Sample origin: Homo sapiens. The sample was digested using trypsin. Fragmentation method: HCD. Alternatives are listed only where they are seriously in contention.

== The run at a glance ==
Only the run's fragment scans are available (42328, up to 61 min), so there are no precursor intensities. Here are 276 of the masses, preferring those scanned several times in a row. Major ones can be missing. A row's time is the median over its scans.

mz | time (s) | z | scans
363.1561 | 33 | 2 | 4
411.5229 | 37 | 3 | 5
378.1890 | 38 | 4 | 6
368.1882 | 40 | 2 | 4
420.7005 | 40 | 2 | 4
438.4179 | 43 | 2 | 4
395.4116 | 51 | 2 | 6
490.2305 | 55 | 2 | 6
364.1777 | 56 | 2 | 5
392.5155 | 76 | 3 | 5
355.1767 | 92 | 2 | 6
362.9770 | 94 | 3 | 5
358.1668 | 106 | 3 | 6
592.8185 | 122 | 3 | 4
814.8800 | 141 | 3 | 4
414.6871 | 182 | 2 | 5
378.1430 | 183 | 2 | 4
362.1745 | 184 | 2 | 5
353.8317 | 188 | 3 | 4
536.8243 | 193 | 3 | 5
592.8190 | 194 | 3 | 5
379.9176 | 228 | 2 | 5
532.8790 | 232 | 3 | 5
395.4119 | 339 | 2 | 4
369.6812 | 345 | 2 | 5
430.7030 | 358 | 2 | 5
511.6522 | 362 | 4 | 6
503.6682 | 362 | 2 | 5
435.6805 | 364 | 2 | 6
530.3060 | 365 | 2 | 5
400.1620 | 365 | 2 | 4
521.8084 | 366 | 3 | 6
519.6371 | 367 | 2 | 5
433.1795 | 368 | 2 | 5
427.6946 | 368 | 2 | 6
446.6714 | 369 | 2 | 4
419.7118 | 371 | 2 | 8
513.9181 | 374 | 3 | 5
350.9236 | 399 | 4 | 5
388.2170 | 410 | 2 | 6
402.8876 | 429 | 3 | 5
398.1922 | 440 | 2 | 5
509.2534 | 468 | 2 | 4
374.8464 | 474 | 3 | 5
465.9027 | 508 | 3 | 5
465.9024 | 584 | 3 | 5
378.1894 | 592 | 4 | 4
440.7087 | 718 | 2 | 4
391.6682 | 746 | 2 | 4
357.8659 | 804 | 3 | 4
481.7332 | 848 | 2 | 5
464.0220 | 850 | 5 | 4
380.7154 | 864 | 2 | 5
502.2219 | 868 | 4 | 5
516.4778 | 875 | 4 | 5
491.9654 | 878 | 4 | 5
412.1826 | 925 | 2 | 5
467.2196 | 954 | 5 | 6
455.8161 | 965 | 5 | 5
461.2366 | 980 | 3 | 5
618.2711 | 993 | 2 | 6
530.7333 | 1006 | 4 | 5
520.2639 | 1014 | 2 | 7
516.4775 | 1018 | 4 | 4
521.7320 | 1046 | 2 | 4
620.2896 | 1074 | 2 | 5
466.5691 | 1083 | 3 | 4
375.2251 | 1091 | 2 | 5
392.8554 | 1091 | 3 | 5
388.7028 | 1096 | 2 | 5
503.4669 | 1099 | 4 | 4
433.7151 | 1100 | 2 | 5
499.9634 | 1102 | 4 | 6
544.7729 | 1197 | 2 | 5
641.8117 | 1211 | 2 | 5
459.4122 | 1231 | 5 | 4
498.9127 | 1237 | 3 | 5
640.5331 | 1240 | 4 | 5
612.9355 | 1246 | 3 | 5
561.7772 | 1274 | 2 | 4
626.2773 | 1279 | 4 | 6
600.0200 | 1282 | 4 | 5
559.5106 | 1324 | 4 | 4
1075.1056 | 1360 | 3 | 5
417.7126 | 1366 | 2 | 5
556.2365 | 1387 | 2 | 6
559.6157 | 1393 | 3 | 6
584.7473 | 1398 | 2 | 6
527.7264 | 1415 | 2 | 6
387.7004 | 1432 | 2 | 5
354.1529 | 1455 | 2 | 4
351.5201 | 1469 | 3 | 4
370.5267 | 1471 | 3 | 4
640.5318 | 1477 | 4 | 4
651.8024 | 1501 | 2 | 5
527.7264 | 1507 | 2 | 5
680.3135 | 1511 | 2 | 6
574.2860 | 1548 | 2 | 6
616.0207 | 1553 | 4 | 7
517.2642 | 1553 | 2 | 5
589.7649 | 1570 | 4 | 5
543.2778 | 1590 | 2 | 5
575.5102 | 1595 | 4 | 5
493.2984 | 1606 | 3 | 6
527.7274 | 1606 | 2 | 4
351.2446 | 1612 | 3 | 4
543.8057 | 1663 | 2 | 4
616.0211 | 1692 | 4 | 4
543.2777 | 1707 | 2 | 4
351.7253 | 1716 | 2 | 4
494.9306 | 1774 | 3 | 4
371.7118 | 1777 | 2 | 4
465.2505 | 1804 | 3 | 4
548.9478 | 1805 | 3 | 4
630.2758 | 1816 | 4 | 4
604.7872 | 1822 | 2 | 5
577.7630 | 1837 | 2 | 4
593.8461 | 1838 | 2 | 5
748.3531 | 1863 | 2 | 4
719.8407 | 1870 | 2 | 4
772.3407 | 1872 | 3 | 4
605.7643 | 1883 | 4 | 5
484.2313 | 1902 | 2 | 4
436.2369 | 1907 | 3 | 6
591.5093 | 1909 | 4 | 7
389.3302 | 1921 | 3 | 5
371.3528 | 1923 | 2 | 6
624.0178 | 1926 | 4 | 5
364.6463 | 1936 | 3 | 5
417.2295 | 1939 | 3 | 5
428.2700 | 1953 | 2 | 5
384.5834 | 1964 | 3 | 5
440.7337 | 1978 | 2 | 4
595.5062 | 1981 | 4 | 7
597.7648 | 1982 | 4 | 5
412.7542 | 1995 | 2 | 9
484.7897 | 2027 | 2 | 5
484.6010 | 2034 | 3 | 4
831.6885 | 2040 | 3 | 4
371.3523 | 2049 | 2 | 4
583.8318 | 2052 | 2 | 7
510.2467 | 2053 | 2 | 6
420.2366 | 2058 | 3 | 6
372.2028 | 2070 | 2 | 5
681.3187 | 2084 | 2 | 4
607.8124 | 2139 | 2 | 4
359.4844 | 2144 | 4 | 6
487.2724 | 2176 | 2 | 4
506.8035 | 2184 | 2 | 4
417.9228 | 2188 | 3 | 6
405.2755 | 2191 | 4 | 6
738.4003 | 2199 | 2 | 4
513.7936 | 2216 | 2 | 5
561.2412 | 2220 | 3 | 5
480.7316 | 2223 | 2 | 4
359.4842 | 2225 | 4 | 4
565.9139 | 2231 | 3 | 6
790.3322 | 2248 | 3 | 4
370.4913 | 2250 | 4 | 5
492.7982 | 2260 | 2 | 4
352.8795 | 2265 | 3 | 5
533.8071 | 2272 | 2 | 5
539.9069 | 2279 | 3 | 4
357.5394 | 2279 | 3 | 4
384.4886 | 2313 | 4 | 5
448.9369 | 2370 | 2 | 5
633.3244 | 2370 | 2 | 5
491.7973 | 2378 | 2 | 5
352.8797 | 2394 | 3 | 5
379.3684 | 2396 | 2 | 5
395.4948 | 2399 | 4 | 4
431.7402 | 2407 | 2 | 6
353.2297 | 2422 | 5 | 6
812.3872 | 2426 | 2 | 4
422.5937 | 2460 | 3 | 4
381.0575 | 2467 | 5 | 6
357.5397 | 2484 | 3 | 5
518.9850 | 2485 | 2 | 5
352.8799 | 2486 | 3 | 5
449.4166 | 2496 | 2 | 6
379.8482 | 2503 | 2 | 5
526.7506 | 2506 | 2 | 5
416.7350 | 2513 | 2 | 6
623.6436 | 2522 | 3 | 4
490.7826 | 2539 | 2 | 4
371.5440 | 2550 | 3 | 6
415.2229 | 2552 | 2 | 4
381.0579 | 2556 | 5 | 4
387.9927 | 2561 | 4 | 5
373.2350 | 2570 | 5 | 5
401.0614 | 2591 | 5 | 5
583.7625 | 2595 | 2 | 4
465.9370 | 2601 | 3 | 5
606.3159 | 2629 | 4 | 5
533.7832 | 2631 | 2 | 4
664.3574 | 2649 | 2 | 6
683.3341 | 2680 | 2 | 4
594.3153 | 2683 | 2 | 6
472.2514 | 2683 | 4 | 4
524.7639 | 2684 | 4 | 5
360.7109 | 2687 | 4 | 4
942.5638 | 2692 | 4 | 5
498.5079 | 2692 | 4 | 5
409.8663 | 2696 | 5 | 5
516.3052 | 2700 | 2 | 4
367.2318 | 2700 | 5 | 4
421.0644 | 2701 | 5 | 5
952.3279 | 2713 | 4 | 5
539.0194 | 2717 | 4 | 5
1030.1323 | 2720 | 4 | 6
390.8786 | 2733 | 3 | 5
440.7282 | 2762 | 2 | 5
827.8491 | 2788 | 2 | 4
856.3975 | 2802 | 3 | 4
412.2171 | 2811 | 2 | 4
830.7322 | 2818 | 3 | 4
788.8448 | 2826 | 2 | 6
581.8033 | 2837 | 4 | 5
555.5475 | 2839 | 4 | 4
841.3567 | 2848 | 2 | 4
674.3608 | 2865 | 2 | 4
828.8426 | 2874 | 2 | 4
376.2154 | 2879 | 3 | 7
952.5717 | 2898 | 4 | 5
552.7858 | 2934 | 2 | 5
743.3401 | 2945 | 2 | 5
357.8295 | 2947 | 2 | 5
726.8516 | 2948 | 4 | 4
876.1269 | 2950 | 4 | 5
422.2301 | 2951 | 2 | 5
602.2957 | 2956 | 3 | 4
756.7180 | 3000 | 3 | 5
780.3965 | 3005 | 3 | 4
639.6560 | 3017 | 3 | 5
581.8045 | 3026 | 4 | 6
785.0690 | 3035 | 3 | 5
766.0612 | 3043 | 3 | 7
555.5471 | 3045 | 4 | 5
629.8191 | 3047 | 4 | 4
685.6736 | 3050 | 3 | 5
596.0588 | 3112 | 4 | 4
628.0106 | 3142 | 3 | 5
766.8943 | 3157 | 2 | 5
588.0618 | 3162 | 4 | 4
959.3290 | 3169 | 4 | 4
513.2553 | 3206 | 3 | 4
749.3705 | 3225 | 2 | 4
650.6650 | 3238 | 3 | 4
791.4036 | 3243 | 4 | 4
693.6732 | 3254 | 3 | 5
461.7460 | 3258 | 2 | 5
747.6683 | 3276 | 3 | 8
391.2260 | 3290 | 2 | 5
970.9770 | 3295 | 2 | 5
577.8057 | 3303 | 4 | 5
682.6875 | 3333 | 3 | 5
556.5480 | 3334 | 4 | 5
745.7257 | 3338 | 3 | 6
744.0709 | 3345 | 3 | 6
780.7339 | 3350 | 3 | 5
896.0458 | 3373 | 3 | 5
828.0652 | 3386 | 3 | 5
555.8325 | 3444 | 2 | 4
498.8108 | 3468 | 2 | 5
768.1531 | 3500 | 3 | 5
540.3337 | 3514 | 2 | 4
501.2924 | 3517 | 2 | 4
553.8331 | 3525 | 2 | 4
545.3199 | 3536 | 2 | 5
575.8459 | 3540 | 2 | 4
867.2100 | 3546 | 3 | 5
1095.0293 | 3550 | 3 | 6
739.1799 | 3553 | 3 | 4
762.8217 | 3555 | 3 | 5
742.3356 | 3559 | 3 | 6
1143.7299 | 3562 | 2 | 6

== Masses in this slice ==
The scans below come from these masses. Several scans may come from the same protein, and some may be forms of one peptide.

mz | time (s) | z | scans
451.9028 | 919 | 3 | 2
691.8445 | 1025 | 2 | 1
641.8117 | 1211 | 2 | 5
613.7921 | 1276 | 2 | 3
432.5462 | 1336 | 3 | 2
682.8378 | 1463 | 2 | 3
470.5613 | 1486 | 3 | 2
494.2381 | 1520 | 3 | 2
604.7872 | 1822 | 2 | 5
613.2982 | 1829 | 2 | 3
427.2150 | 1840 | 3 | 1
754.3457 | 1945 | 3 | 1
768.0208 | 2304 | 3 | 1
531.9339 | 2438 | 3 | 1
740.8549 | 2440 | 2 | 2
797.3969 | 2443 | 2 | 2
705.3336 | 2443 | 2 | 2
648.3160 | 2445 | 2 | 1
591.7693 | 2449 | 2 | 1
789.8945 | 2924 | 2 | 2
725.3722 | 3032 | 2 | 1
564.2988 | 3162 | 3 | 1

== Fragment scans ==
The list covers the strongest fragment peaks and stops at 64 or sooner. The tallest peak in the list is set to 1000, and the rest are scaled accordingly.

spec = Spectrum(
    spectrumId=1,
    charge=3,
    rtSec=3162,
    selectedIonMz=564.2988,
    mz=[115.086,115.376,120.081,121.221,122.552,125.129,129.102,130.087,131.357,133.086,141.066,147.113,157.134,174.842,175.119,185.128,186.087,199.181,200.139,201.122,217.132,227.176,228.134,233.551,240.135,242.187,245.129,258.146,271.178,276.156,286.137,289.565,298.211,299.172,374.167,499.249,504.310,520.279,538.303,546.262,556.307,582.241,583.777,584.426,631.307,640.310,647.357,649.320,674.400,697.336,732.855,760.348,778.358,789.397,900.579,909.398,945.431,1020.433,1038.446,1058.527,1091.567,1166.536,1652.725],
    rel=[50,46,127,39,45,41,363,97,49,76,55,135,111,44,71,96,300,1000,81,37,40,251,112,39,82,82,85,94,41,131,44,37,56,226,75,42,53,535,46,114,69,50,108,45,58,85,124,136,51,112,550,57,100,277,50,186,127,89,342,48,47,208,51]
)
Hits:
#1 LLANLKEMEEPFEK	99%
Source protein: Adenylosuccinate lyase (ADSL, P30566)
Labelled peaks: 120.081 -> imm F, 129.102 -> y1-H2O, 130.087 -> y1-NH3, 147.113 -> y1, 157.134 -> int(LA-CO), 185.128 -> int(LA), 186.087 -> int(AN), 199.181 -> a2, 200.139 -> int(NL-CO), 217.132 -> int(PF-CO), 227.176 -> b2, 228.134 -> int(NL), 242.187 -> int(LK), 245.129 -> int(PF), 258.146 -> y2-H2O, 276.156 -> y2, 298.211 -> b3, 299.172 -> int(LAN), 520.279 -> y4, 583.777 -> y9++, 631.307 -> y5-H2O, 640.310 -> y10++, 649.320 -> y5, 697.336 -> y11++, 732.855 -> y12++, 760.348 -> y6-H2O, 778.358 -> y6, 789.397 -> y13++, 909.398 -> y7, 1020.433 -> y8-H2O, 1038.446 -> y8, 1166.536 -> y9

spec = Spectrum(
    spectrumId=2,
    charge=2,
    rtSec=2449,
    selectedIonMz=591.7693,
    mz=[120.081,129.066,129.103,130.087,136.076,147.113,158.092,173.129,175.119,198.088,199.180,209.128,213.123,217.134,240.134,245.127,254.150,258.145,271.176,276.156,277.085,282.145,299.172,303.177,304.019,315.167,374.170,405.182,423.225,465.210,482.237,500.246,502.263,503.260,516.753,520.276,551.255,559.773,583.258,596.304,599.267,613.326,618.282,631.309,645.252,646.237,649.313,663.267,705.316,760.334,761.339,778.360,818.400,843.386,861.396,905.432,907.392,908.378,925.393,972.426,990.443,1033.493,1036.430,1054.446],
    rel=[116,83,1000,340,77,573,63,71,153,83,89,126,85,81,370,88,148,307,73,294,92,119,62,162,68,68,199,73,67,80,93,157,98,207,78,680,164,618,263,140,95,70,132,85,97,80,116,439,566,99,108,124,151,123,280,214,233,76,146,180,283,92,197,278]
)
Against scan 1, the neutral mass is about 508.35 Da lighter. Shared peaks include scan 1's y1, y2, y4, y5 and y6.
Hits:
#1 KEM[Oxidation]EEPFEK	90%
Source protein: Adenylosuccinate lyase (ADSL, P30566)
Labelled peaks: 120.081 -> imm F, 129.103 -> y1-H2O, 130.087 -> y1-NH3, 147.113 -> y1, 217.134 -> int(PF-CO), 240.134 -> b2-H2O, 245.127 -> int(PF), 258.145 -> b2, 276.156 -> y2, 277.085 -> int(EM[Oxidation]), 374.170 -> int(EPF), 405.182 -> b3, 423.225 -> y3, 502.263 -> y4-H2O, 520.276 -> y4, 559.773 -> p-CH4SO++, 583.258 -> p-NH3++, 599.267 -> b5-CH4SO, 631.309 -> y5-H2O, 645.252 -> b5-H2O, 646.237 -> b5-NH3, 649.313 -> y5, 663.267 -> b5, 761.339 -> y6-NH3, 778.360 -> y6, 843.386 -> b7-CH4SO, 861.396 -> y7-CH4SO, 907.392 -> b7, 908.378 -> y7-NH3, 925.393 -> y7, 972.426 -> b8-CH4SO, 990.443 -> y8-CH4SO, 1036.430 -> b8, 1054.446 -> y8

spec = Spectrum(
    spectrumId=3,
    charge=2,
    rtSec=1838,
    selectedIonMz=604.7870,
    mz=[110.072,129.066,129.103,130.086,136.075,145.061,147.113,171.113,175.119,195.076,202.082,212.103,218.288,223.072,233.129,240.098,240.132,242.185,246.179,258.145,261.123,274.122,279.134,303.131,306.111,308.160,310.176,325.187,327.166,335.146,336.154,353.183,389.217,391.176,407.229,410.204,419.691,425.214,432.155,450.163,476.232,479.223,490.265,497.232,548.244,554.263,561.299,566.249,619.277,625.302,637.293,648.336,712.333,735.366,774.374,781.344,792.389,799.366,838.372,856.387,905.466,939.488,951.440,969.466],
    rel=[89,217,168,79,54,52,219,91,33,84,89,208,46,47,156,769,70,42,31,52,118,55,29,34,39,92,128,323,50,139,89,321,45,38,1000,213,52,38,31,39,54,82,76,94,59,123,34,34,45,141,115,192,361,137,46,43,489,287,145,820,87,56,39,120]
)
Hits:
#1 [Gln->pyro-Glu]-QQIGSSAM[Oxidation]PYK	99%
Source protein: Adenylosuccinate lyase (ADSL, P30566)
Labelled peaks: 129.103 -> y1-H2O, 130.086 -> y1-NH3, 136.075 -> imm Y, 145.061 -> int(GS), 147.113 -> y1, 171.113 -> int(IG), 212.103 -> a2, 223.072 -> b2-NH3, 233.129 -> int(PY-CO), 240.098 -> b2, 240.132 -> int(IGS-H2O), 258.145 -> int(IGS), 261.123 -> int(PY), 303.131 -> int(GSSA), 306.111 -> int(SAM[Oxidation]), 310.176 -> y2, 325.187 -> a3, 336.154 -> b3-NH3, 353.183 -> b3, 389.217 -> y3-H2O, 407.229 -> y3, 410.204 -> b4, 419.691 -> y8-H2O++, 476.232 -> y9-H2O++, 479.223 -> b5-H2O, 490.265 -> y4-CH4SO, 497.232 -> b5, 554.263 -> y4, 561.299 -> y5-CH4SO, 625.302 -> y5, 637.293 -> b7-H2O, 648.336 -> y6-CH4SO, 712.333 -> y6, 735.366 -> y7-CH4SO, 792.389 -> y8-CH4SO, 799.366 -> y7, 838.372 -> y8-H2O, 856.387 -> y8, 905.466 -> y9-CH4SO, 969.466 -> y9

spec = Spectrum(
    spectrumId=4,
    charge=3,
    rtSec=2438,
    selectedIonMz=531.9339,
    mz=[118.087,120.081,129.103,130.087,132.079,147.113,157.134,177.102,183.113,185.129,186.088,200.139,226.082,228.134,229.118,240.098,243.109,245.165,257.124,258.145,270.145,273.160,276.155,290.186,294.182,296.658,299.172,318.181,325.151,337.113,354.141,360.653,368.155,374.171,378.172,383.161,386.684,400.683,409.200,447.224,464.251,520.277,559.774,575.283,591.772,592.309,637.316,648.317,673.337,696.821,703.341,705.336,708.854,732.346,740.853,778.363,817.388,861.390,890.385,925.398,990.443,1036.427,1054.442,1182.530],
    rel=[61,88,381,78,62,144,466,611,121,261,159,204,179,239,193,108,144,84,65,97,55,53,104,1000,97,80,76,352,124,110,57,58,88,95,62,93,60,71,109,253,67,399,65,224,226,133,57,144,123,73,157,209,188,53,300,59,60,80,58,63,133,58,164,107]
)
Against scan 2, the neutral mass is about 411.26 Da heavier. The peaks in common include scan 2's y1, y2, y4, y6, y7 and y8.
Hits:
#1 LANLKEM[Oxidation]EEPFEK	99%
Source protein: Adenylosuccinate lyase (ADSL, P30566)
Labelled peaks: 120.081 -> imm F, 129.103 -> y1-H2O, 130.087 -> y1-NH3, 147.113 -> y1, 157.134 -> a2, 185.129 -> b2, 258.145 -> y2-H2O, 276.155 -> y2, 299.172 -> b3, 374.171 -> int(EPF), 520.277 -> y4, 559.774 -> y9-CH4SO++, 591.772 -> y9++, 648.317 -> y10++, 673.337 -> y11-CH4SO++, 696.821 -> y11-NH3++, 705.336 -> y11++, 708.854 -> y12-CH4SO++, 732.346 -> y12-NH3++, 740.853 -> y12++, 778.363 -> y6, 925.398 -> y7, 990.443 -> y8-CH4SO, 1036.427 -> y8-H2O, 1054.442 -> y8, 1182.530 -> y9

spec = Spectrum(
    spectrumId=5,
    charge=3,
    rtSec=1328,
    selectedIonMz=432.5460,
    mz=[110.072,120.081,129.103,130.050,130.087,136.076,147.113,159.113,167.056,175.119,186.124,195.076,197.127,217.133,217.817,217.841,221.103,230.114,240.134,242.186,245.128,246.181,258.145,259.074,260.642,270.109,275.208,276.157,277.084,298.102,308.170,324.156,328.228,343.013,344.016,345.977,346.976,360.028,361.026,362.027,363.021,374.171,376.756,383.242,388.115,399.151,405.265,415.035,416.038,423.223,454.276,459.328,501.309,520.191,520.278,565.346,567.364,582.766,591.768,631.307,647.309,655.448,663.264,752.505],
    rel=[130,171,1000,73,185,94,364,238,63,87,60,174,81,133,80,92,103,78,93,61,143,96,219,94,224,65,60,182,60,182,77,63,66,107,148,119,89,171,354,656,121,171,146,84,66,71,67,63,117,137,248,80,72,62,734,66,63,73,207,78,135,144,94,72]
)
Relative to scan 2, the neutral mass is about 113.09 Da heavier. Recurring here: that scan's y1, y2, y3 and y4.
Hits:
#1 LKEM[Oxidation]EEPFEK	99%
Source protein: Adenylosuccinate lyase (ADSL, P30566)
Labelled peaks: 120.081 -> imm F, 129.103 -> y1-H2O, 130.087 -> y1-NH3, 147.113 -> y1, 242.186 -> b2, 258.145 -> y2-H2O, 260.642 -> y4++, 276.157 -> y2, 324.156 -> b5++, 374.171 -> int(EPF), 423.223 -> y3, 520.278 -> y4, 582.766 -> y9-H2O++, 591.768 -> y9++, 631.307 -> y5-H2O, 647.309 -> b5

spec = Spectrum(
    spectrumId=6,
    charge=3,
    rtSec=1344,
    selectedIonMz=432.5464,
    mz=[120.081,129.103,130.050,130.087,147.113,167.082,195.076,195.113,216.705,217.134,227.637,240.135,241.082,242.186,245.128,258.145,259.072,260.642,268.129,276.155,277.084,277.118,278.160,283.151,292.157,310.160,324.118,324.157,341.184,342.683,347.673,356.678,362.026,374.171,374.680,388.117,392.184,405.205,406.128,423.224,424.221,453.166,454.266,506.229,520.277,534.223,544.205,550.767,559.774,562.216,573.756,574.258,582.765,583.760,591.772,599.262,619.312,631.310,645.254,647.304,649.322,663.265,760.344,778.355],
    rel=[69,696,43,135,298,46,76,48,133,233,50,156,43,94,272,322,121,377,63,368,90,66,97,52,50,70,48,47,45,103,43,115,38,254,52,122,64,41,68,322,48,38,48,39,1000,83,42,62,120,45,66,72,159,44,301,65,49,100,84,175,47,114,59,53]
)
Same precursor as scan 5 and at about the same time. Recurring here: scan 5's b5, b5++, y1, y2, y3, y4, y4++ and y9++.
Hits:
#1 LKEM[Oxidation]EEPFEK	99%
Source protein: Adenylosuccinate lyase (ADSL, P30566)
Labelled peaks: 120.081 -> imm F, 129.103 -> y1-H2O, 130.087 -> y1-NH3, 147.113 -> y1, 217.134 -> int(PF-CO), 242.186 -> b2, 245.128 -> int(PF), 258.145 -> y2-H2O, 259.072 -> int(EM[Oxidation]-H2O), 260.642 -> y4++, 276.155 -> y2, 277.084 -> int(EM[Oxidation]), 277.118 -> int(FE), 324.157 -> b5++, 374.171 -> int(EPF), 388.117 -> int(EM[Oxidation]E-H2O), 406.128 -> int(EM[Oxidation]E), 423.224 -> y3, 454.266 -> b4-CH4SO, 520.277 -> y4, 534.223 -> int(KEM[Oxidation]E), 559.774 -> y9-CH4SO++, 582.765 -> y9-H2O++, 591.772 -> y9++, 619.312 -> a5, 631.310 -> y5-H2O, 647.304 -> b5, 649.322 -> y5, 760.344 -> y6-H2O, 778.355 -> y6

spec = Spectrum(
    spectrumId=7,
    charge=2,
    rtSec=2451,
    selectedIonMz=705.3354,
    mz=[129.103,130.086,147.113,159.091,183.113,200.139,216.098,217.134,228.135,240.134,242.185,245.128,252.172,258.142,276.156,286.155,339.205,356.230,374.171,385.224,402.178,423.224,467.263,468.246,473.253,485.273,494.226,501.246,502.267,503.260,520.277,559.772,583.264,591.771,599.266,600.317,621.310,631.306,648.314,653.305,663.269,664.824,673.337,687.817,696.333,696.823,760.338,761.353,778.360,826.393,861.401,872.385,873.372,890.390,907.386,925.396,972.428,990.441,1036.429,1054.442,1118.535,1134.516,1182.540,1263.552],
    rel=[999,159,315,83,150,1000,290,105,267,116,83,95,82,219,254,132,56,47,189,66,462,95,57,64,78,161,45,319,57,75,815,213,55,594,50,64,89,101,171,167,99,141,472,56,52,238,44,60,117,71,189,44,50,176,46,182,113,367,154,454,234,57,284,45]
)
Compared with scan 6, the neutral mass is about 114.04 Da heavier. Recurring here: scan 6's y1, y2, y3, y4, y6 and y9++. Shifted by that mass: that scan's b2 to 356.230 (b3 here), b5 to 761.353 (b6 here).
Hits:
#1 NLKEM[Oxidation]EEPFEK	99%
Source protein: Adenylosuccinate lyase (ADSL, P30566)
Labelled peaks: 129.103 -> y1-H2O, 130.086 -> y1-NH3, 147.113 -> y1, 200.139 -> a2, 217.134 -> int(PF-CO), 228.135 -> b2, 242.185 -> int(LK), 245.128 -> int(PF), 258.142 -> y2-H2O, 276.156 -> y2, 339.205 -> b3-NH3, 356.230 -> b3, 374.171 -> int(EPF), 423.224 -> y3, 467.263 -> b4-H2O, 468.246 -> b4-NH3, 485.273 -> b4, 494.226 -> b8++, 502.267 -> y4-H2O, 520.277 -> y4, 559.772 -> y9-CH4SO++, 583.264 -> y9-NH3++, 591.771 -> y9++, 631.306 -> y5-H2O, 648.314 -> y10++, 673.337 -> p-CH4SO++, 696.333 -> p-H2O++, 696.823 -> p-NH3++, 761.353 -> b6, 778.360 -> y6, 826.393 -> b7-CH4SO, 861.401 -> y7-CH4SO, 872.385 -> b7-H2O, 873.372 -> b7-NH3, 890.390 -> b7, 907.386 -> y7-H2O, 925.396 -> y7, 990.441 -> y8-CH4SO, 1036.429 -> y8-H2O, 1054.442 -> y8, 1118.535 -> y9-CH4SO, 1134.516 -> b9, 1182.540 -> y9, 1263.552 -> b10

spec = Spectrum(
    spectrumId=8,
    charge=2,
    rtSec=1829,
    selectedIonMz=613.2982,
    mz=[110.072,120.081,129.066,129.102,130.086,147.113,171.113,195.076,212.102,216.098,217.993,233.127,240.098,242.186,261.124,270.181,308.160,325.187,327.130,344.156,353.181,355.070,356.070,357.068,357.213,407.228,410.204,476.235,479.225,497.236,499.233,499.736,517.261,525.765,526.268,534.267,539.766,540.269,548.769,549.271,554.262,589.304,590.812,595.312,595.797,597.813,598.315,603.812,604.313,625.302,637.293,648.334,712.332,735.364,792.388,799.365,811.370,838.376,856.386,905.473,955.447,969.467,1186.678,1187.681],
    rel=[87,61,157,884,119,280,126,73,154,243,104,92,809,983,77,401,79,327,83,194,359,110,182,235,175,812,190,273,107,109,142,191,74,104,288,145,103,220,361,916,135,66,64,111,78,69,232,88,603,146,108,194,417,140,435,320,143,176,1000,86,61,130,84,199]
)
Relative to scan 3, the neutral mass is about 17.02 Da heavier. The peaks in common include scan 3's y1, y3, y4, y5, y6, y7, y8 and y9.
Hits:
#1 QQIGSSAM[Oxidation]PYK	99%
Source protein: Adenylosuccinate lyase (ADSL, P30566)
Labelled peaks: 129.102 -> y1-H2O, 130.086 -> y1-NH3, 147.113 -> y1, 171.113 -> int(IG), 233.127 -> int(PY-CO), 240.098 -> b2-NH3, 261.124 -> int(PY), 353.181 -> b3-NH3, 407.228 -> y3, 410.204 -> b4-NH3, 476.235 -> y9-H2O++, 497.236 -> b5-NH3, 540.269 -> y10-H2O++, 549.271 -> y10++, 554.262 -> y4, 625.302 -> y5, 648.334 -> y6-CH4SO, 712.332 -> y6, 735.364 -> y7-CH4SO, 792.388 -> y8-CH4SO, 799.365 -> y7, 838.376 -> y8-H2O, 856.386 -> y8, 905.473 -> y9-CH4SO, 969.467 -> y9

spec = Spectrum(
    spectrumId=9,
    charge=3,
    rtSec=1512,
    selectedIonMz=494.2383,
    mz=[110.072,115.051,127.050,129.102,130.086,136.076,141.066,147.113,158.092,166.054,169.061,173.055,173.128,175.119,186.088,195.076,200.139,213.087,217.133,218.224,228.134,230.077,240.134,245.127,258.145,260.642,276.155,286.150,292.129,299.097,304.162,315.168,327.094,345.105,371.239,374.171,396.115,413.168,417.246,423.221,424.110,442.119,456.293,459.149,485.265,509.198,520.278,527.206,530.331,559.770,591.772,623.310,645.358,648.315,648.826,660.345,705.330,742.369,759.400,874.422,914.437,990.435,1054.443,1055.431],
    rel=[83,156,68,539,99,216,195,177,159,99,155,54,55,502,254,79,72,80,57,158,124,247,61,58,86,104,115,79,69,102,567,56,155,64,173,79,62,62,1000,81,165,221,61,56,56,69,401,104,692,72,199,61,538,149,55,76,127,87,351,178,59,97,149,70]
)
Against scan 7, this peptide measures about 71.04 Da heavier. The peaks in common include scan 7's y1, y2, y3, y4, y8, y9++ and y10++.
Hits:
#1 ANLKEM[Oxidation]EEPFEK	99%
Source protein: Adenylosuccinate lyase (ADSL, P30566)
Labelled peaks: 129.102 -> y1-H2O, 130.086 -> y1-NH3, 147.113 -> y1, 158.092 -> a2, 169.061 -> b2-NH3, 186.088 -> b2, 258.145 -> y2-H2O, 260.642 -> y4++, 276.155 -> y2, 374.171 -> int(EPF), 423.221 -> y3, 520.278 -> y4, 559.770 -> y9-CH4SO++, 591.772 -> y9++, 648.315 -> y10++, 705.330 -> y11++, 1054.443 -> y8

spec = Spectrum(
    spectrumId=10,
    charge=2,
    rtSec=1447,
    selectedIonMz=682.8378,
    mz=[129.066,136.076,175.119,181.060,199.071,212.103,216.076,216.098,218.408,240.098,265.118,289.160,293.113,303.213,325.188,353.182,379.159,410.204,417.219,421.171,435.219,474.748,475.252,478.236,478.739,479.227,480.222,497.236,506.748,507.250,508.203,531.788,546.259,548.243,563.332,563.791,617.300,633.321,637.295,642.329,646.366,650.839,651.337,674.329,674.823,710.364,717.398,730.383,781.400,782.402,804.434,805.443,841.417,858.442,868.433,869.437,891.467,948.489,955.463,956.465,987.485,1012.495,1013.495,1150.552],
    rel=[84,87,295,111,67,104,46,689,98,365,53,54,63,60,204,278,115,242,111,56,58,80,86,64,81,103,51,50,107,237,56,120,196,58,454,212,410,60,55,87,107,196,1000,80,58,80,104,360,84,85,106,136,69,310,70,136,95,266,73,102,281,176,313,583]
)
Against scan 3, the neutral mass is about 156.10 Da heavier. Shared peaks include that scan's b2, b3, b4 and b5. Shifted by that mass: that scan's y1 to 303.213 (y2 here), y3 to 563.332 (y4 here), y4 to 710.364 (y5 here), y5 to 781.400 (y6 here), y6 to 868.433 (y7 here).
Hits:
#1 [Gln->pyro-Glu]-QQIGSSAM[Oxidation]PYKR	99%
Source protein: Adenylosuccinate lyase (ADSL, P30566)
Labelled peaks: 136.076 -> imm Y, 175.119 -> y1, 212.103 -> a2, 240.098 -> b2, 303.213 -> y2, 325.188 -> a3, 353.182 -> b3, 410.204 -> b4, 474.748 -> y9-CH4SO++, 475.252 -> y9-CH4SO++ isotope, 478.236 -> y8++, 479.227 -> b5-H2O, 497.236 -> b5, 506.748 -> y9++, 563.332 -> y4, 637.295 -> b7-H2O, 646.366 -> y5-CH4SO, 650.839 -> p-CH4SO++, 674.329 -> p-NH3++, 710.364 -> y5, 781.400 -> y6, 782.402 -> y6 isotope, 804.434 -> y7-CH4SO, 868.433 -> y7, 891.467 -> y8-CH4SO, 948.489 -> y9-CH4SO, 955.463 -> y8, 1012.495 -> y9

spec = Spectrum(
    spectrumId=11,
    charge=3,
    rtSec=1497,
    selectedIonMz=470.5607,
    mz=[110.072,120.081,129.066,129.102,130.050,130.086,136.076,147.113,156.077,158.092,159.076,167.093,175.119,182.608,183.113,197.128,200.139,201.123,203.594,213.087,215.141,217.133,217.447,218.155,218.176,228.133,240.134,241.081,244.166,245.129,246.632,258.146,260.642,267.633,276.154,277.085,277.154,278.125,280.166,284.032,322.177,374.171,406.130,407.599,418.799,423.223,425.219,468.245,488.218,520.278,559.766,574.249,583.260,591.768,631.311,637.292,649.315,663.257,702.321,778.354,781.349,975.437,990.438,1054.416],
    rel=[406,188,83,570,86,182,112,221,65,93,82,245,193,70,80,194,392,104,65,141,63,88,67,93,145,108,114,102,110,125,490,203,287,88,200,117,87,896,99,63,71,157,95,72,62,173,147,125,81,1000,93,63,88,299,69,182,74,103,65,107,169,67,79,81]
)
Same neutral mass as scan 7, at another charge, but 16 min earlier. The peaks in common include that scan's b2, y1, y2, y3, y4, y6 and y9++.
Hits:
#1 NLKEM[Oxidation]EEPFEK	99%
Source protein: Adenylosuccinate lyase (ADSL, P30566)
Labelled peaks: 120.081 -> imm F, 129.102 -> y1-H2O, 130.086 -> y1-NH3, 147.113 -> y1, 200.139 -> a2, 228.133 -> b2, 258.146 -> y2-H2O, 260.642 -> y4++, 276.154 -> y2, 374.171 -> int(EPF), 406.130 -> int(EM[Oxidation]E), 423.223 -> y3, 468.245 -> b4-NH3, 520.278 -> y4, 559.766 -> y9-CH4SO++, 583.260 -> y9-NH3++, 591.768 -> y9++, 631.311 -> y5-H2O, 649.315 -> y5, 778.354 -> y6, 990.438 -> y8-CH4SO

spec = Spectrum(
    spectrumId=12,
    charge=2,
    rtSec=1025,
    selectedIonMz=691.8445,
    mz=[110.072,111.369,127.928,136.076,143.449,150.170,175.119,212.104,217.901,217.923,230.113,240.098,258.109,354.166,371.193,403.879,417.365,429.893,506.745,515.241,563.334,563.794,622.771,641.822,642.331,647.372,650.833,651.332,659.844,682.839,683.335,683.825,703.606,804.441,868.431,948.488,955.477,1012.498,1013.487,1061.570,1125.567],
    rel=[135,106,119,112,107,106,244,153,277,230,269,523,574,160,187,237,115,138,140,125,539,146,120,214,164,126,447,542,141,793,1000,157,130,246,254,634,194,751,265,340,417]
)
Compared with scan 10, this peptide measures about 18.01 Da heavier. The peaks in common include scan 10's y1, y4, y7, y8, y9 and y9++. Shifted by that mass: that scan's b2 to 258.109, b3 to 371.193, b5 to 515.241.
Hits:
#1 QQ[Deamidated]IGSSAM[Oxidation]PYKR	60%
#2 Q[Deamidated]QIGSSAM[Oxidation]PYKR	40%
Source protein: Adenylosuccinate lyase (ADSL, P30566)
Labelled peaks (first sequence): 136.076 -> imm Y, 175.119 -> y1, 230.113 -> a2, 240.098 -> b2-H2O, 258.109 -> b2, 354.166 -> b3-NH3, 371.193 -> b3, 506.745 -> y9++, 515.241 -> b5, 563.334 -> y4, 659.844 -> p-CH4SO++, 682.839 -> p-H2O++, 683.335 -> p-NH3++, 804.441 -> y7-CH4SO, 868.431 -> y7, 948.488 -> y9-CH4SO, 955.477 -> y8, 1012.498 -> y9, 1061.570 -> y10-CH4SO, 1125.567 -> y10

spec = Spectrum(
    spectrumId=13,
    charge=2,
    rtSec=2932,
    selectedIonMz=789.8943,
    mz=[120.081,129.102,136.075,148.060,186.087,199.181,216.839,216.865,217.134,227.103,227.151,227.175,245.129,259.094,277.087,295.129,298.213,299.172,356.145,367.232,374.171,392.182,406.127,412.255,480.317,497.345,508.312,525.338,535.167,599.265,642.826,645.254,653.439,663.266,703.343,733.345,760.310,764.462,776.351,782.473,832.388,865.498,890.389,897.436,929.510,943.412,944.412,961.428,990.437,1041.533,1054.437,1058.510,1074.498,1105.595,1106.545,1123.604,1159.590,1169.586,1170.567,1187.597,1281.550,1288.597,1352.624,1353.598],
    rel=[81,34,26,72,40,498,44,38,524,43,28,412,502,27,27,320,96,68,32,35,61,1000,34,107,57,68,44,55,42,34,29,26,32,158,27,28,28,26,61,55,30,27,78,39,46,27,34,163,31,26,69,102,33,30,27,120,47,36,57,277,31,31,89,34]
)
Compared with scan 1, this peptide measures about 112.10 Da lighter. Shared peaks include scan 1's b2 and b3. Moved by the same mass, divided by the ion's charge: scan 1's y9 to 1054.437 (y8 here), y13++ to 733.345 (y12++ here).
Hits:
#1 LLANLKEM[Oxidation]EEPFE	99%
Source protein: Adenylosuccinate lyase (ADSL, P30566)
Labelled peaks: 120.081 -> imm F, 148.060 -> y1, 186.087 -> int(AN), 199.181 -> a2, 217.134 -> int(PF-CO), 227.103 -> int(EP), 227.175 -> b2, 245.129 -> int(PF), 259.094 -> int(EE), 277.087 -> int(EM[Oxidation]), 295.129 -> y2, 298.213 -> b3, 299.172 -> int(LAN), 356.145 -> int(EEP), 374.171 -> y3-H2O, 392.182 -> y3, 406.127 -> int(EM[Oxidation]E), 412.255 -> b4, 497.345 -> a5, 508.312 -> b5-NH3, 525.338 -> b5, 535.167 -> int(EM[Oxidation]EE), 642.826 -> b11++, 653.439 -> b6, 733.345 -> y12++, 764.462 -> b7-H2O, 782.473 -> b7, 929.510 -> b8, 990.437 -> y8-CH4SO, 1041.533 -> b9-NH3, 1054.437 -> y8, 1123.604 -> b10-CH4SO, 1169.586 -> b10-H2O, 1170.567 -> b10-NH3, 1187.597 -> b10, 1281.550 -> y10, 1288.597 -> y11-CH4SO

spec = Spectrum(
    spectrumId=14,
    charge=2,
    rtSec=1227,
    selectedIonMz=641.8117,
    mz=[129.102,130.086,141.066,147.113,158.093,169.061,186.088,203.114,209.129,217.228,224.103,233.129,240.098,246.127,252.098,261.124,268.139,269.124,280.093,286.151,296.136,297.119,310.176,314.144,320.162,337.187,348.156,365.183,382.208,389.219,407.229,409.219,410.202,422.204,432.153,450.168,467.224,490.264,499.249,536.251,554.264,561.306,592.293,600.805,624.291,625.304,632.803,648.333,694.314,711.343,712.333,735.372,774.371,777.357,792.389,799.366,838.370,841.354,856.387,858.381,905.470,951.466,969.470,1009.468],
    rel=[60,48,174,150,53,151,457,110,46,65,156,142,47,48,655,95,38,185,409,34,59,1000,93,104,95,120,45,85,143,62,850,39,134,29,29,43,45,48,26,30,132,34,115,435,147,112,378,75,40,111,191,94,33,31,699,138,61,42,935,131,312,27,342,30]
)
Hits:
#1 [Carbamidomethyl]-QQIGSSAM[Oxidation]PYK	35%
#2 another sequence or form	65%
Source protein: Adenylosuccinate lyase (ADSL, P30566), if the peptide is right
Labelled peaks: 129.102 -> y1-H2O, 130.086 -> y1-NH3, 147.113 -> y1, 158.093 -> a1, 186.088 -> b1, 233.129 -> int(PY-CO), 261.124 -> int(PY), 286.151 -> a2, 296.136 -> b2-H2O, 297.119 -> b2-NH3, 310.176 -> y2, 314.144 -> b2, 348.156 -> y6-NH3++, 389.219 -> y3-H2O, 407.229 -> y3, 409.219 -> b3-H2O, 410.202 -> b3-NH3, 467.224 -> b4-NH3, 490.264 -> y4-CH4SO, 536.251 -> y4-H2O, 554.264 -> y4, 561.306 -> y5-CH4SO, 625.304 -> y5, 632.803 -> p-H2O++, 648.333 -> y6-CH4SO, 711.343 -> b7-H2O, 712.333 -> y6, 735.372 -> y7-CH4SO, 792.389 -> y8-CH4SO, 799.366 -> y7, 838.370 -> y8-H2O, 856.387 -> y8, 858.381 -> b8-H2O, 905.470 -> y9-CH4SO, 951.466 -> y9-H2O, 969.470 -> y9

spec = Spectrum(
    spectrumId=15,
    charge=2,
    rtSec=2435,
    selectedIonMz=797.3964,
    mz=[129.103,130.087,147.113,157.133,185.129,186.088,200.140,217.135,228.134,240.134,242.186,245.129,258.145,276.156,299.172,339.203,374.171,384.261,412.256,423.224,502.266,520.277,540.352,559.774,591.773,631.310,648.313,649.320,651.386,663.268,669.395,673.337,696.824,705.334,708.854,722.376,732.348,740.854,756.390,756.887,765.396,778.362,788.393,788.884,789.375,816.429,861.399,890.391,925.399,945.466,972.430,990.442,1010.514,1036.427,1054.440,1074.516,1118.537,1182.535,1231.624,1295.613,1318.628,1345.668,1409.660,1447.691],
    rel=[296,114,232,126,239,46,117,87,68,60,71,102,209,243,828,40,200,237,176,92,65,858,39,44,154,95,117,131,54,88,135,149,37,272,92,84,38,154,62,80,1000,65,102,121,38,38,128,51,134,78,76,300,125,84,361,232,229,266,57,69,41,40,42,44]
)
The same neutral mass as scan 4, at another charge and at about the same time. Shared peaks include that scan's y6, y7, y8, y9, y9++, y10++, y11++ and y12++.
Hits:
#1 LANLKEM[Oxidation]EEPFEK	99%
Source protein: Adenylosuccinate lyase (ADSL, P30566)
Labelled peaks: 129.103 -> y1-H2O, 130.087 -> y1-NH3, 147.113 -> y1, 157.133 -> a2, 185.129 -> b2, 186.088 -> int(AN), 200.140 -> int(NL-CO), 217.135 -> int(PF-CO), 228.134 -> int(NL), 242.186 -> int(LK), 245.129 -> int(PF), 258.145 -> y2-H2O, 276.156 -> y2, 299.172 -> b3, 374.171 -> int(EPF), 384.261 -> a4, 412.256 -> b4, 423.224 -> y3, 502.266 -> y4-H2O, 520.277 -> y4, 540.352 -> b5, 559.774 -> y9-CH4SO++, 591.773 -> y9++, 631.310 -> y5-H2O, 648.313 -> y10++, 649.320 -> y5, 651.386 -> b6-H2O, 669.395 -> b6, 673.337 -> y11-CH4SO++, 696.824 -> y11-NH3++, 705.334 -> y11++, 708.854 -> y12-CH4SO++, 740.854 -> y12++, 765.396 -> p-CH4SO++, 778.362 -> y6, 788.393 -> p-H2O++, 788.884 -> p-NH3++, 816.429 -> b7, 861.399 -> y7-CH4SO, 925.399 -> y7, 945.466 -> b8, 990.442 -> y8-CH4SO, 1010.514 -> b9-CH4SO, 1036.427 -> y8-H2O, 1054.440 -> y8, 1074.516 -> b9, 1118.537 -> y9-CH4SO, 1182.535 -> y9, 1231.624 -> y10-CH4SO, 1295.613 -> y10, 1318.628 -> b11, 1345.668 -> y11-CH4SO, 1409.660 -> y11, 1447.691 -> b12

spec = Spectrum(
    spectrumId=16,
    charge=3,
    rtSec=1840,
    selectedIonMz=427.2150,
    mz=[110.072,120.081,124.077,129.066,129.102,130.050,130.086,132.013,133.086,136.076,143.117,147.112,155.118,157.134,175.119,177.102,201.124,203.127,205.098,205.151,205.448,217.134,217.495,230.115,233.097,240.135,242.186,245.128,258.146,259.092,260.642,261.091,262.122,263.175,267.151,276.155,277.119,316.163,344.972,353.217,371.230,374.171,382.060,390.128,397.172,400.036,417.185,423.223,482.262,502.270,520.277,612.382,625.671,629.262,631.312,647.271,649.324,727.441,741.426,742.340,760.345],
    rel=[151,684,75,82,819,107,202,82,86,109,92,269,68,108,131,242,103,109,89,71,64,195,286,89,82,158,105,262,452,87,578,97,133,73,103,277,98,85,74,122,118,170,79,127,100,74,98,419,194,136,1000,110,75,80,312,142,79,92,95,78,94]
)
Compared with scan 5, the neutral mass is about 15.99 Da lighter. Recurring here: scan 5's b2, y1, y2, y3, y4 and y4++. Moved by the same mass, divided by the ion's charge: scan 5's b5 to 631.312, b5++ to 316.163.
Hits:
#1 LKEMEEPFEK	99%
Source protein: Adenylosuccinate lyase (ADSL, P30566)
Labelled peaks: 120.081 -> imm F, 129.102 -> y1-H2O, 130.086 -> y1-NH3, 147.112 -> y1, 217.134 -> int(PF-CO), 233.097 -> int(EM-CO), 242.186 -> b2, 245.128 -> int(PF), 258.146 -> y2-H2O, 259.092 -> int(EE), 260.642 -> y4++, 261.091 -> int(EM), 276.155 -> y2, 277.119 -> int(FE), 316.163 -> b5++, 353.217 -> b3-H2O, 371.230 -> b3, 374.171 -> int(EPF), 423.223 -> y3, 502.270 -> b4, 520.277 -> y4, 631.312 -> b5, 649.324 -> y5, 742.340 -> b6-H2O

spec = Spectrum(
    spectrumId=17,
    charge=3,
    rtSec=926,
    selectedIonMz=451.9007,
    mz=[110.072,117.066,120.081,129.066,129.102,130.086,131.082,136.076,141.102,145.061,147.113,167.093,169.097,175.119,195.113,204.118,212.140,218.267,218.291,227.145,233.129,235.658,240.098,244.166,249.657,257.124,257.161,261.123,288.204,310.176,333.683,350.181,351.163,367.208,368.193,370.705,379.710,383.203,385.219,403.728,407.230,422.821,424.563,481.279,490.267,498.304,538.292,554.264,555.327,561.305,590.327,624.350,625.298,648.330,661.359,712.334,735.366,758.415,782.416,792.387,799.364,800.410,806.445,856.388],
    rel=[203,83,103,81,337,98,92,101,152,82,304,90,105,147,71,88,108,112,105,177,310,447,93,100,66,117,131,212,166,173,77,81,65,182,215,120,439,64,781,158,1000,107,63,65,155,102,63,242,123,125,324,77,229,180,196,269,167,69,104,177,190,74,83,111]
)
Against scan 8, the neutral mass is about 128.10 Da heavier. Shared peaks include that scan's y1, y3, y4, y5, y6, y7 and y8.
Hits:
#1 KQQIGSSAM[Oxidation]PYK	99%
Source protein: Adenylosuccinate lyase (ADSL, P30566)
Labelled peaks: 117.066 -> int(GS-CO), 120.081 -> b2-H2O++, 129.102 -> y1-H2O, 130.086 -> y1-NH3, 136.076 -> imm Y, 145.061 -> int(GS), 147.113 -> y1, 204.118 -> y3++, 233.129 -> int(PY-CO), 249.657 -> b4++, 257.124 -> int(QQ), 257.161 -> b2, 261.123 -> int(PY), 310.176 -> y2, 367.208 -> b3-H2O, 368.193 -> b3-NH3, 385.219 -> b3, 407.230 -> y3, 481.279 -> b4-NH3, 490.267 -> y4-CH4SO, 498.304 -> b4, 554.264 -> y4, 555.327 -> b5, 561.305 -> y5-CH4SO, 624.350 -> b6-H2O, 625.298 -> y5, 712.334 -> y6, 735.366 -> y7-CH4SO, 782.416 -> b8-H2O, 792.387 -> y8-CH4SO, 799.364 -> y7, 856.388 -> y8

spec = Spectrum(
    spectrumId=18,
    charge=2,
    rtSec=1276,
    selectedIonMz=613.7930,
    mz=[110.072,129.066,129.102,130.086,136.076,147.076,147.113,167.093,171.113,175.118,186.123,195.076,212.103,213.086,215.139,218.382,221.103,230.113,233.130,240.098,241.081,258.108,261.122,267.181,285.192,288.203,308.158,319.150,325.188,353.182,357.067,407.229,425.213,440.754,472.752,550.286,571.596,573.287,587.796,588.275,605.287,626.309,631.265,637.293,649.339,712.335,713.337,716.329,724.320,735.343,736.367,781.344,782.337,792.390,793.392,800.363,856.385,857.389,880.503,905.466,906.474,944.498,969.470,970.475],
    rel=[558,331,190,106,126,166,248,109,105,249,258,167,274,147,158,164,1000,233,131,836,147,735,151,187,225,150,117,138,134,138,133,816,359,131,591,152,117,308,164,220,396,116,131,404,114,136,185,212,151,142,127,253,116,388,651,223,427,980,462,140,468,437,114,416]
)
Relative to scan 8, the neutral mass is about 0.99 Da heavier. Shared peaks include scan 8's y1, y3, y6, y8 and y9.
Hits:
#1 Q[Deamidated]QIGSSAM[Oxidation]PYK	85%
#2 QQ[Deamidated]IGSSAM[Oxidation]PYK	15%
Source protein: Adenylosuccinate lyase (ADSL, P30566)
Labelled peaks (first sequence): 129.102 -> y1-H2O, 130.086 -> y1-NH3, 136.076 -> imm Y, 147.113 -> y1, 230.113 -> a2, 240.098 -> b2-H2O, 241.081 -> b2-NH3, 258.108 -> b2, 353.182 -> b3-H2O, 407.229 -> y3, 712.335 -> y6, 782.337 -> y7-NH3, 792.390 -> y8-CH4SO, 856.385 -> y8, 905.466 -> y9-CH4SO, 969.470 -> y9

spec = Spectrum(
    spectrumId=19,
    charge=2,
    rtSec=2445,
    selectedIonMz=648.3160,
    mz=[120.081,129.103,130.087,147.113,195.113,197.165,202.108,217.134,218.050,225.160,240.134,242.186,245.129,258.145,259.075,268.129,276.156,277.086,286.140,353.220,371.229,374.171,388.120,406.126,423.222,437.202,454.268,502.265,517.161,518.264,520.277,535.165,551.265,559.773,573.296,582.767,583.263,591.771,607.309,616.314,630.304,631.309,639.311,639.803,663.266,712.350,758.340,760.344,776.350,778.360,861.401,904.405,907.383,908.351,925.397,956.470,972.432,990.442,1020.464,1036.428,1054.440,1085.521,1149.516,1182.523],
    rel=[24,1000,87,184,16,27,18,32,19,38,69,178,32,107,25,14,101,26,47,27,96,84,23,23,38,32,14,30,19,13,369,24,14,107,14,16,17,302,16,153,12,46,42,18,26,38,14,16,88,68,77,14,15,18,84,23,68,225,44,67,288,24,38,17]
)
Same neutral mass as scan 6, at another charge, but 18 min later. Shared peaks include that scan's b2, y1, y2, y3, y4, y6 and y9++.
Hits:
#1 LKEM[Oxidation]EEPFEK	99%
Source protein: Adenylosuccinate lyase (ADSL, P30566)
Labelled peaks: 120.081 -> imm F, 129.103 -> y1-H2O, 130.087 -> y1-NH3, 147.113 -> y1, 217.134 -> int(PF-CO), 225.160 -> b2-NH3, 242.186 -> b2, 245.129 -> int(PF), 258.145 -> y2-H2O, 259.075 -> int(EM[Oxidation]-H2O), 276.156 -> y2, 277.086 -> int(EM[Oxidation]), 353.220 -> b3-H2O, 371.229 -> b3, 374.171 -> int(EPF), 388.120 -> int(EM[Oxidation]E-H2O), 406.126 -> int(EM[Oxidation]E), 423.222 -> y3, 437.202 -> b7++, 454.268 -> b4-CH4SO, 502.265 -> y4-H2O, 518.264 -> b4, 520.277 -> y4, 559.773 -> y9-CH4SO++, 582.767 -> y9-H2O++, 583.263 -> y9-NH3++, 591.771 -> y9++, 616.314 -> p-CH4SO++, 631.309 -> y5-H2O, 639.311 -> p-H2O++, 639.803 -> p-NH3++, 712.350 -> b6-CH4SO, 758.340 -> b6-H2O, 760.344 -> y6-H2O, 776.350 -> b6, 778.360 -> y6, 861.401 -> y7-CH4SO, 907.383 -> y7-H2O, 925.397 -> y7, 956.470 -> b8-CH4SO, 990.442 -> y8-CH4SO, 1020.464 -> b8, 1036.428 -> y8-H2O, 1054.440 -> y8, 1085.521 -> b9-CH4SO, 1149.516 -> b9

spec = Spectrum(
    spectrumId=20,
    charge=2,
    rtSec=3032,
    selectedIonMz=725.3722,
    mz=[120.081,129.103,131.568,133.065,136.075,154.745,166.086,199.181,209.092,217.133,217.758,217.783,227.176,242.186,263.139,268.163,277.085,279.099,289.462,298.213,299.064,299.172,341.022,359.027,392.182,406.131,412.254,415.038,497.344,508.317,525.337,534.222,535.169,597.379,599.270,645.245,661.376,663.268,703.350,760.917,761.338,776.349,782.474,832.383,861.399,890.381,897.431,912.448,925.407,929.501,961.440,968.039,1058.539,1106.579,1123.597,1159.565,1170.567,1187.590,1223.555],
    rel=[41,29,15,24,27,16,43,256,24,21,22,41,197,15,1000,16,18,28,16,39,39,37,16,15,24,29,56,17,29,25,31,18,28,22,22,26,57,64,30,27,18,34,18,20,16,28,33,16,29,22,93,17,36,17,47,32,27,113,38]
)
Compared with scan 13, this peptide measures about 129.04 Da lighter. The peaks in common include that scan's b2, b3, b4, b5, b7, b8 and b10. Moved by the same mass: that scan's y2 to 166.086 (y1 here), y3 to 263.139 (y2 here), y8 to 925.407 (y7 here).
Hits:
#1 LLANLKEM[Oxidation]EEPF	99%
Source protein: Adenylosuccinate lyase (ADSL, P30566)
Labelled peaks: 120.081 -> imm F, 166.086 -> y1, 199.181 -> a2, 227.176 -> b2, 242.186 -> int(LK), 263.139 -> y2, 277.085 -> int(EM[Oxidation]), 298.213 -> b3, 299.172 -> int(LAN), 392.182 -> y3, 412.254 -> b4, 497.344 -> a5, 508.317 -> b5-NH3, 525.337 -> b5, 534.222 -> int(KEM[Oxidation]E), 535.169 -> int(EM[Oxidation]EE), 782.474 -> b7, 861.399 -> y7-CH4SO, 925.407 -> y7, 929.501 -> b8, 1058.539 -> b9, 1123.597 -> b10-CH4SO, 1159.565 -> y10-CH4SO, 1170.567 -> b10-NH3, 1187.590 -> b10, 1223.555 -> y10

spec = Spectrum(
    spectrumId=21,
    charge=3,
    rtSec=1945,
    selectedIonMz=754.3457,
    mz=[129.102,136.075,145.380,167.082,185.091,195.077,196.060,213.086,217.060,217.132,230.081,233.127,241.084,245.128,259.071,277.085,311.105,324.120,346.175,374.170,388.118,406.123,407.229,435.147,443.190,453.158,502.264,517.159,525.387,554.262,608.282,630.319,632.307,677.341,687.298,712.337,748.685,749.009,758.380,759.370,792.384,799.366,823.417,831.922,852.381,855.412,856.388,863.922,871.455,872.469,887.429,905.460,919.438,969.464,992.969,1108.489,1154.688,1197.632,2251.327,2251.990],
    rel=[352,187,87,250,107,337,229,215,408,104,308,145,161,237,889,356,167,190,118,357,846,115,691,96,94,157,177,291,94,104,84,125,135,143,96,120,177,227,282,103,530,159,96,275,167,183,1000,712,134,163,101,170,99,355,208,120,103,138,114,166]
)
Compared with scan 17, the neutral mass is about 907.34 Da heavier. The peaks in common include scan 17's y3, y4, y6, y7 and y8.
Hits:
#1 EM[Oxidation]EEPFEKQQIGSSAM[Oxidation]PYK	99%
Source protein: Adenylosuccinate lyase (ADSL, P30566)
Labelled peaks: 129.102 -> y1-H2O, 136.075 -> imm Y, 213.086 -> b2-CH4SO, 217.132 -> int(PF-CO), 245.128 -> int(PF), 259.071 -> b2-H2O, 277.085 -> b2, 374.170 -> int(EPF), 388.118 -> b3-H2O, 406.123 -> b3, 407.229 -> y3, 502.264 -> int(PFEK), 517.159 -> b4-H2O, 554.262 -> y4, 608.282 -> y5-NH3, 630.319 -> int(PFEKQ), 677.341 -> y12++, 712.337 -> y6, 758.380 -> int(PFEKQQ), 792.384 -> y8-CH4SO, 799.366 -> y7, 831.922 -> y15-CH4SO++, 855.412 -> y15-NH3++, 856.388 -> y8, 863.922 -> y15++, 919.438 -> y16-H2O++, 969.464 -> y9, 992.969 -> y17++

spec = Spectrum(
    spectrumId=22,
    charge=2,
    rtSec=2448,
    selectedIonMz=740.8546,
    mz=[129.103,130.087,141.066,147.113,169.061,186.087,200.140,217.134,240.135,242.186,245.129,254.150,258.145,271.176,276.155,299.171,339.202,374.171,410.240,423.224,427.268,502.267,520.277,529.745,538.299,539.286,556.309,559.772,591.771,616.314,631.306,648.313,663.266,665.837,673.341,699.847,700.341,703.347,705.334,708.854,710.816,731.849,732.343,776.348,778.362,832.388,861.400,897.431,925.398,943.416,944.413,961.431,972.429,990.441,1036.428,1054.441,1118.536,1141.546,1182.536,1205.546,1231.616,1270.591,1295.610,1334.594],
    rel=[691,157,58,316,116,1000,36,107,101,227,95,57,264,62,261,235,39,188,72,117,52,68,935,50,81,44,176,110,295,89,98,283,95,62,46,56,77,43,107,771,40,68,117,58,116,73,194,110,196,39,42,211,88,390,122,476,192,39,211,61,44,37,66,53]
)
The same neutral mass as scan 9, in a different charge state, but 16 min later. The peaks in common include that scan's y1, y2, y3, y4, y8, y9++, y10++ and y11++.
Hits:
#1 ANLKEM[Oxidation]EEPFEK	99%
Source protein: Adenylosuccinate lyase (ADSL, P30566)
Labelled peaks: 129.103 -> y1-H2O, 130.087 -> y1-NH3, 147.113 -> y1, 169.061 -> b2-NH3, 186.087 -> b2, 217.134 -> int(PF-CO), 242.186 -> int(LK), 245.129 -> int(PF), 258.145 -> y2-H2O, 271.176 -> a3, 276.155 -> y2, 299.171 -> b3, 374.171 -> int(EPF), 410.240 -> b4-NH3, 423.224 -> y3, 427.268 -> b4, 502.267 -> y4-H2O, 520.277 -> y4, 529.745 -> b9++, 538.299 -> b5-H2O, 539.286 -> b5-NH3, 556.309 -> b5, 559.772 -> y9-CH4SO++, 591.771 -> y9++, 616.314 -> y10-CH4SO++, 631.306 -> y5-H2O, 648.313 -> y10++, 703.347 -> b6, 705.334 -> y11++, 708.854 -> p-CH4SO++, 731.849 -> p-H2O++, 732.343 -> p-NH3++, 778.362 -> y6, 832.388 -> b7, 861.400 -> y7-CH4SO, 897.431 -> b8-CH4SO, 925.398 -> y7, 943.416 -> b8-H2O, 944.413 -> b8-H2O isotope, 961.431 -> b8, 990.441 -> y8-CH4SO, 1036.428 -> y8-H2O, 1054.441 -> y8, 1118.536 -> y9-CH4SO, 1141.546 -> b10-CH4SO, 1182.536 -> y9, 1205.546 -> b10, 1231.616 -> y10-CH4SO, 1270.591 -> b11-CH4SO, 1295.610 -> y10, 1334.594 -> b11

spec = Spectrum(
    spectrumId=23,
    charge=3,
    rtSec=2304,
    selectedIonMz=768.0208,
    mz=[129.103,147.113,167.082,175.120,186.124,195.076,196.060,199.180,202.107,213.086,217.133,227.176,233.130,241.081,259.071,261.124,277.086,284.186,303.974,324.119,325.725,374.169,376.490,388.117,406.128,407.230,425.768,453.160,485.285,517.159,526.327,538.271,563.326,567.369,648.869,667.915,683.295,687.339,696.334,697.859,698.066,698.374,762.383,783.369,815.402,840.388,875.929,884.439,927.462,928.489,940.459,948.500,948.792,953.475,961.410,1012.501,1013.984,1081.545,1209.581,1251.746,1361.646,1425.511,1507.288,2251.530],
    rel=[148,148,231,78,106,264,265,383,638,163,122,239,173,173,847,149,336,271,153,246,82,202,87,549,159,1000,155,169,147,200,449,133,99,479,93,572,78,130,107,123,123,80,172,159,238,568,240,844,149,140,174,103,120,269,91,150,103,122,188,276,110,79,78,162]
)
Relative to scan 21, the neutral mass is about 41.03 Da heavier. The peaks in common include that scan's b2, b3 and y3. Moved by the same mass, divided by the ion's charge: scan 21's y7 to 840.388 (y8 here), y12++ to 697.859, y15++ to 884.439.
Hits:
#1 EM[Oxidation]EEPFEK[Carbamidomethyl]QQIGSSAMPYK	85%
#2 EM[Oxidation]EEPFE[Carbamidomethyl]KQQIGSSAMPYK	5%
Source protein: Adenylosuccinate lyase (ADSL, P30566)
Labelled peaks (first sequence): 129.103 -> y1-H2O, 147.113 -> y1, 213.086 -> b2-CH4SO, 259.071 -> b2-H2O, 261.124 -> y4-NH3++, 277.086 -> b2, 374.169 -> int(EPF), 388.117 -> b3-H2O, 406.128 -> b3, 407.230 -> y3, 517.159 -> b4-H2O, 538.271 -> y4, 696.334 -> y6, 697.859 -> y12++, 762.383 -> y13++, 783.369 -> y7, 815.402 -> int(PFEK[Carbamidomethyl]QQ), 840.388 -> y8, 875.929 -> y15-NH3++, 884.439 -> y15++, 940.459 -> y16-NH3++, 953.475 -> y9, 1081.545 -> y10, 1209.581 -> y11

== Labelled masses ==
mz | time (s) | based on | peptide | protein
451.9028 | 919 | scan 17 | KQQIGSSAM[Oxidation]PYK | ADSL
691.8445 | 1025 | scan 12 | QQ[Deamidated]IGSSAM[Oxidation]PYKR (site uncertain) | ADSL
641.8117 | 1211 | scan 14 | [Carbamidomethyl]-QQIGSSAM[Oxidation]PYK (only a guess) | ADSL, if the peptide is right
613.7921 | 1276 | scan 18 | Q[Deamidated]QIGSSAM[Oxidation]PYK (site uncertain) | ADSL
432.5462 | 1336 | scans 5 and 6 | LKEM[Oxidation]EEPFEK | ADSL
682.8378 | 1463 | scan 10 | [Gln->pyro-Glu]-QQIGSSAM[Oxidation]PYKR | ADSL
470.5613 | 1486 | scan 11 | NLKEM[Oxidation]EEPFEK | ADSL
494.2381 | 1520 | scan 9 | ANLKEM[Oxidation]EEPFEK | ADSL
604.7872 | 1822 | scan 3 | [Gln->pyro-Glu]-QQIGSSAM[Oxidation]PYK | ADSL
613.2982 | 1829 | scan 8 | QQIGSSAM[Oxidation]PYK | ADSL
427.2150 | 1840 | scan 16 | LKEMEEPFEK | ADSL
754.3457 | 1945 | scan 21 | EM[Oxidation]EEPFEKQQIGSSAM[Oxidation]PYK | ADSL
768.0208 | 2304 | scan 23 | EM[Oxidation]EEPFEK[Carbamidomethyl]QQIGSSAMPYK (site uncertain) | ADSL
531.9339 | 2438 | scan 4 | LANLKEM[Oxidation]EEPFEK | ADSL
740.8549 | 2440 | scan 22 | ANLKEM[Oxidation]EEPFEK | ADSL
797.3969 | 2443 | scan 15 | LANLKEM[Oxidation]EEPFEK | ADSL
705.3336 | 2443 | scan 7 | NLKEM[Oxidation]EEPFEK | ADSL
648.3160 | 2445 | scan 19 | LKEM[Oxidation]EEPFEK | ADSL
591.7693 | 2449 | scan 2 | KEM[Oxidation]EEPFEK | ADSL
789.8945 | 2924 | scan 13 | LLANLKEM[Oxidation]EEPFE | ADSL
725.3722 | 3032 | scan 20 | LLANLKEM[Oxidation]EEPF | ADSL
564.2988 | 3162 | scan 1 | LLANLKEMEEPFEK | ADSL

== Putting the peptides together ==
- Scans 1, 2, 3, 4, 5, 6, 7, 8, 9, 10, 11, 12, 13, 15, 16, 17, 18, 19, 20, 21, 22 and 23: 12 peptides of Adenylosuccinate lyase (ADSL, P30566). These scans cover residues 271-296 of its 484 residues. Scan 14 may belong here too.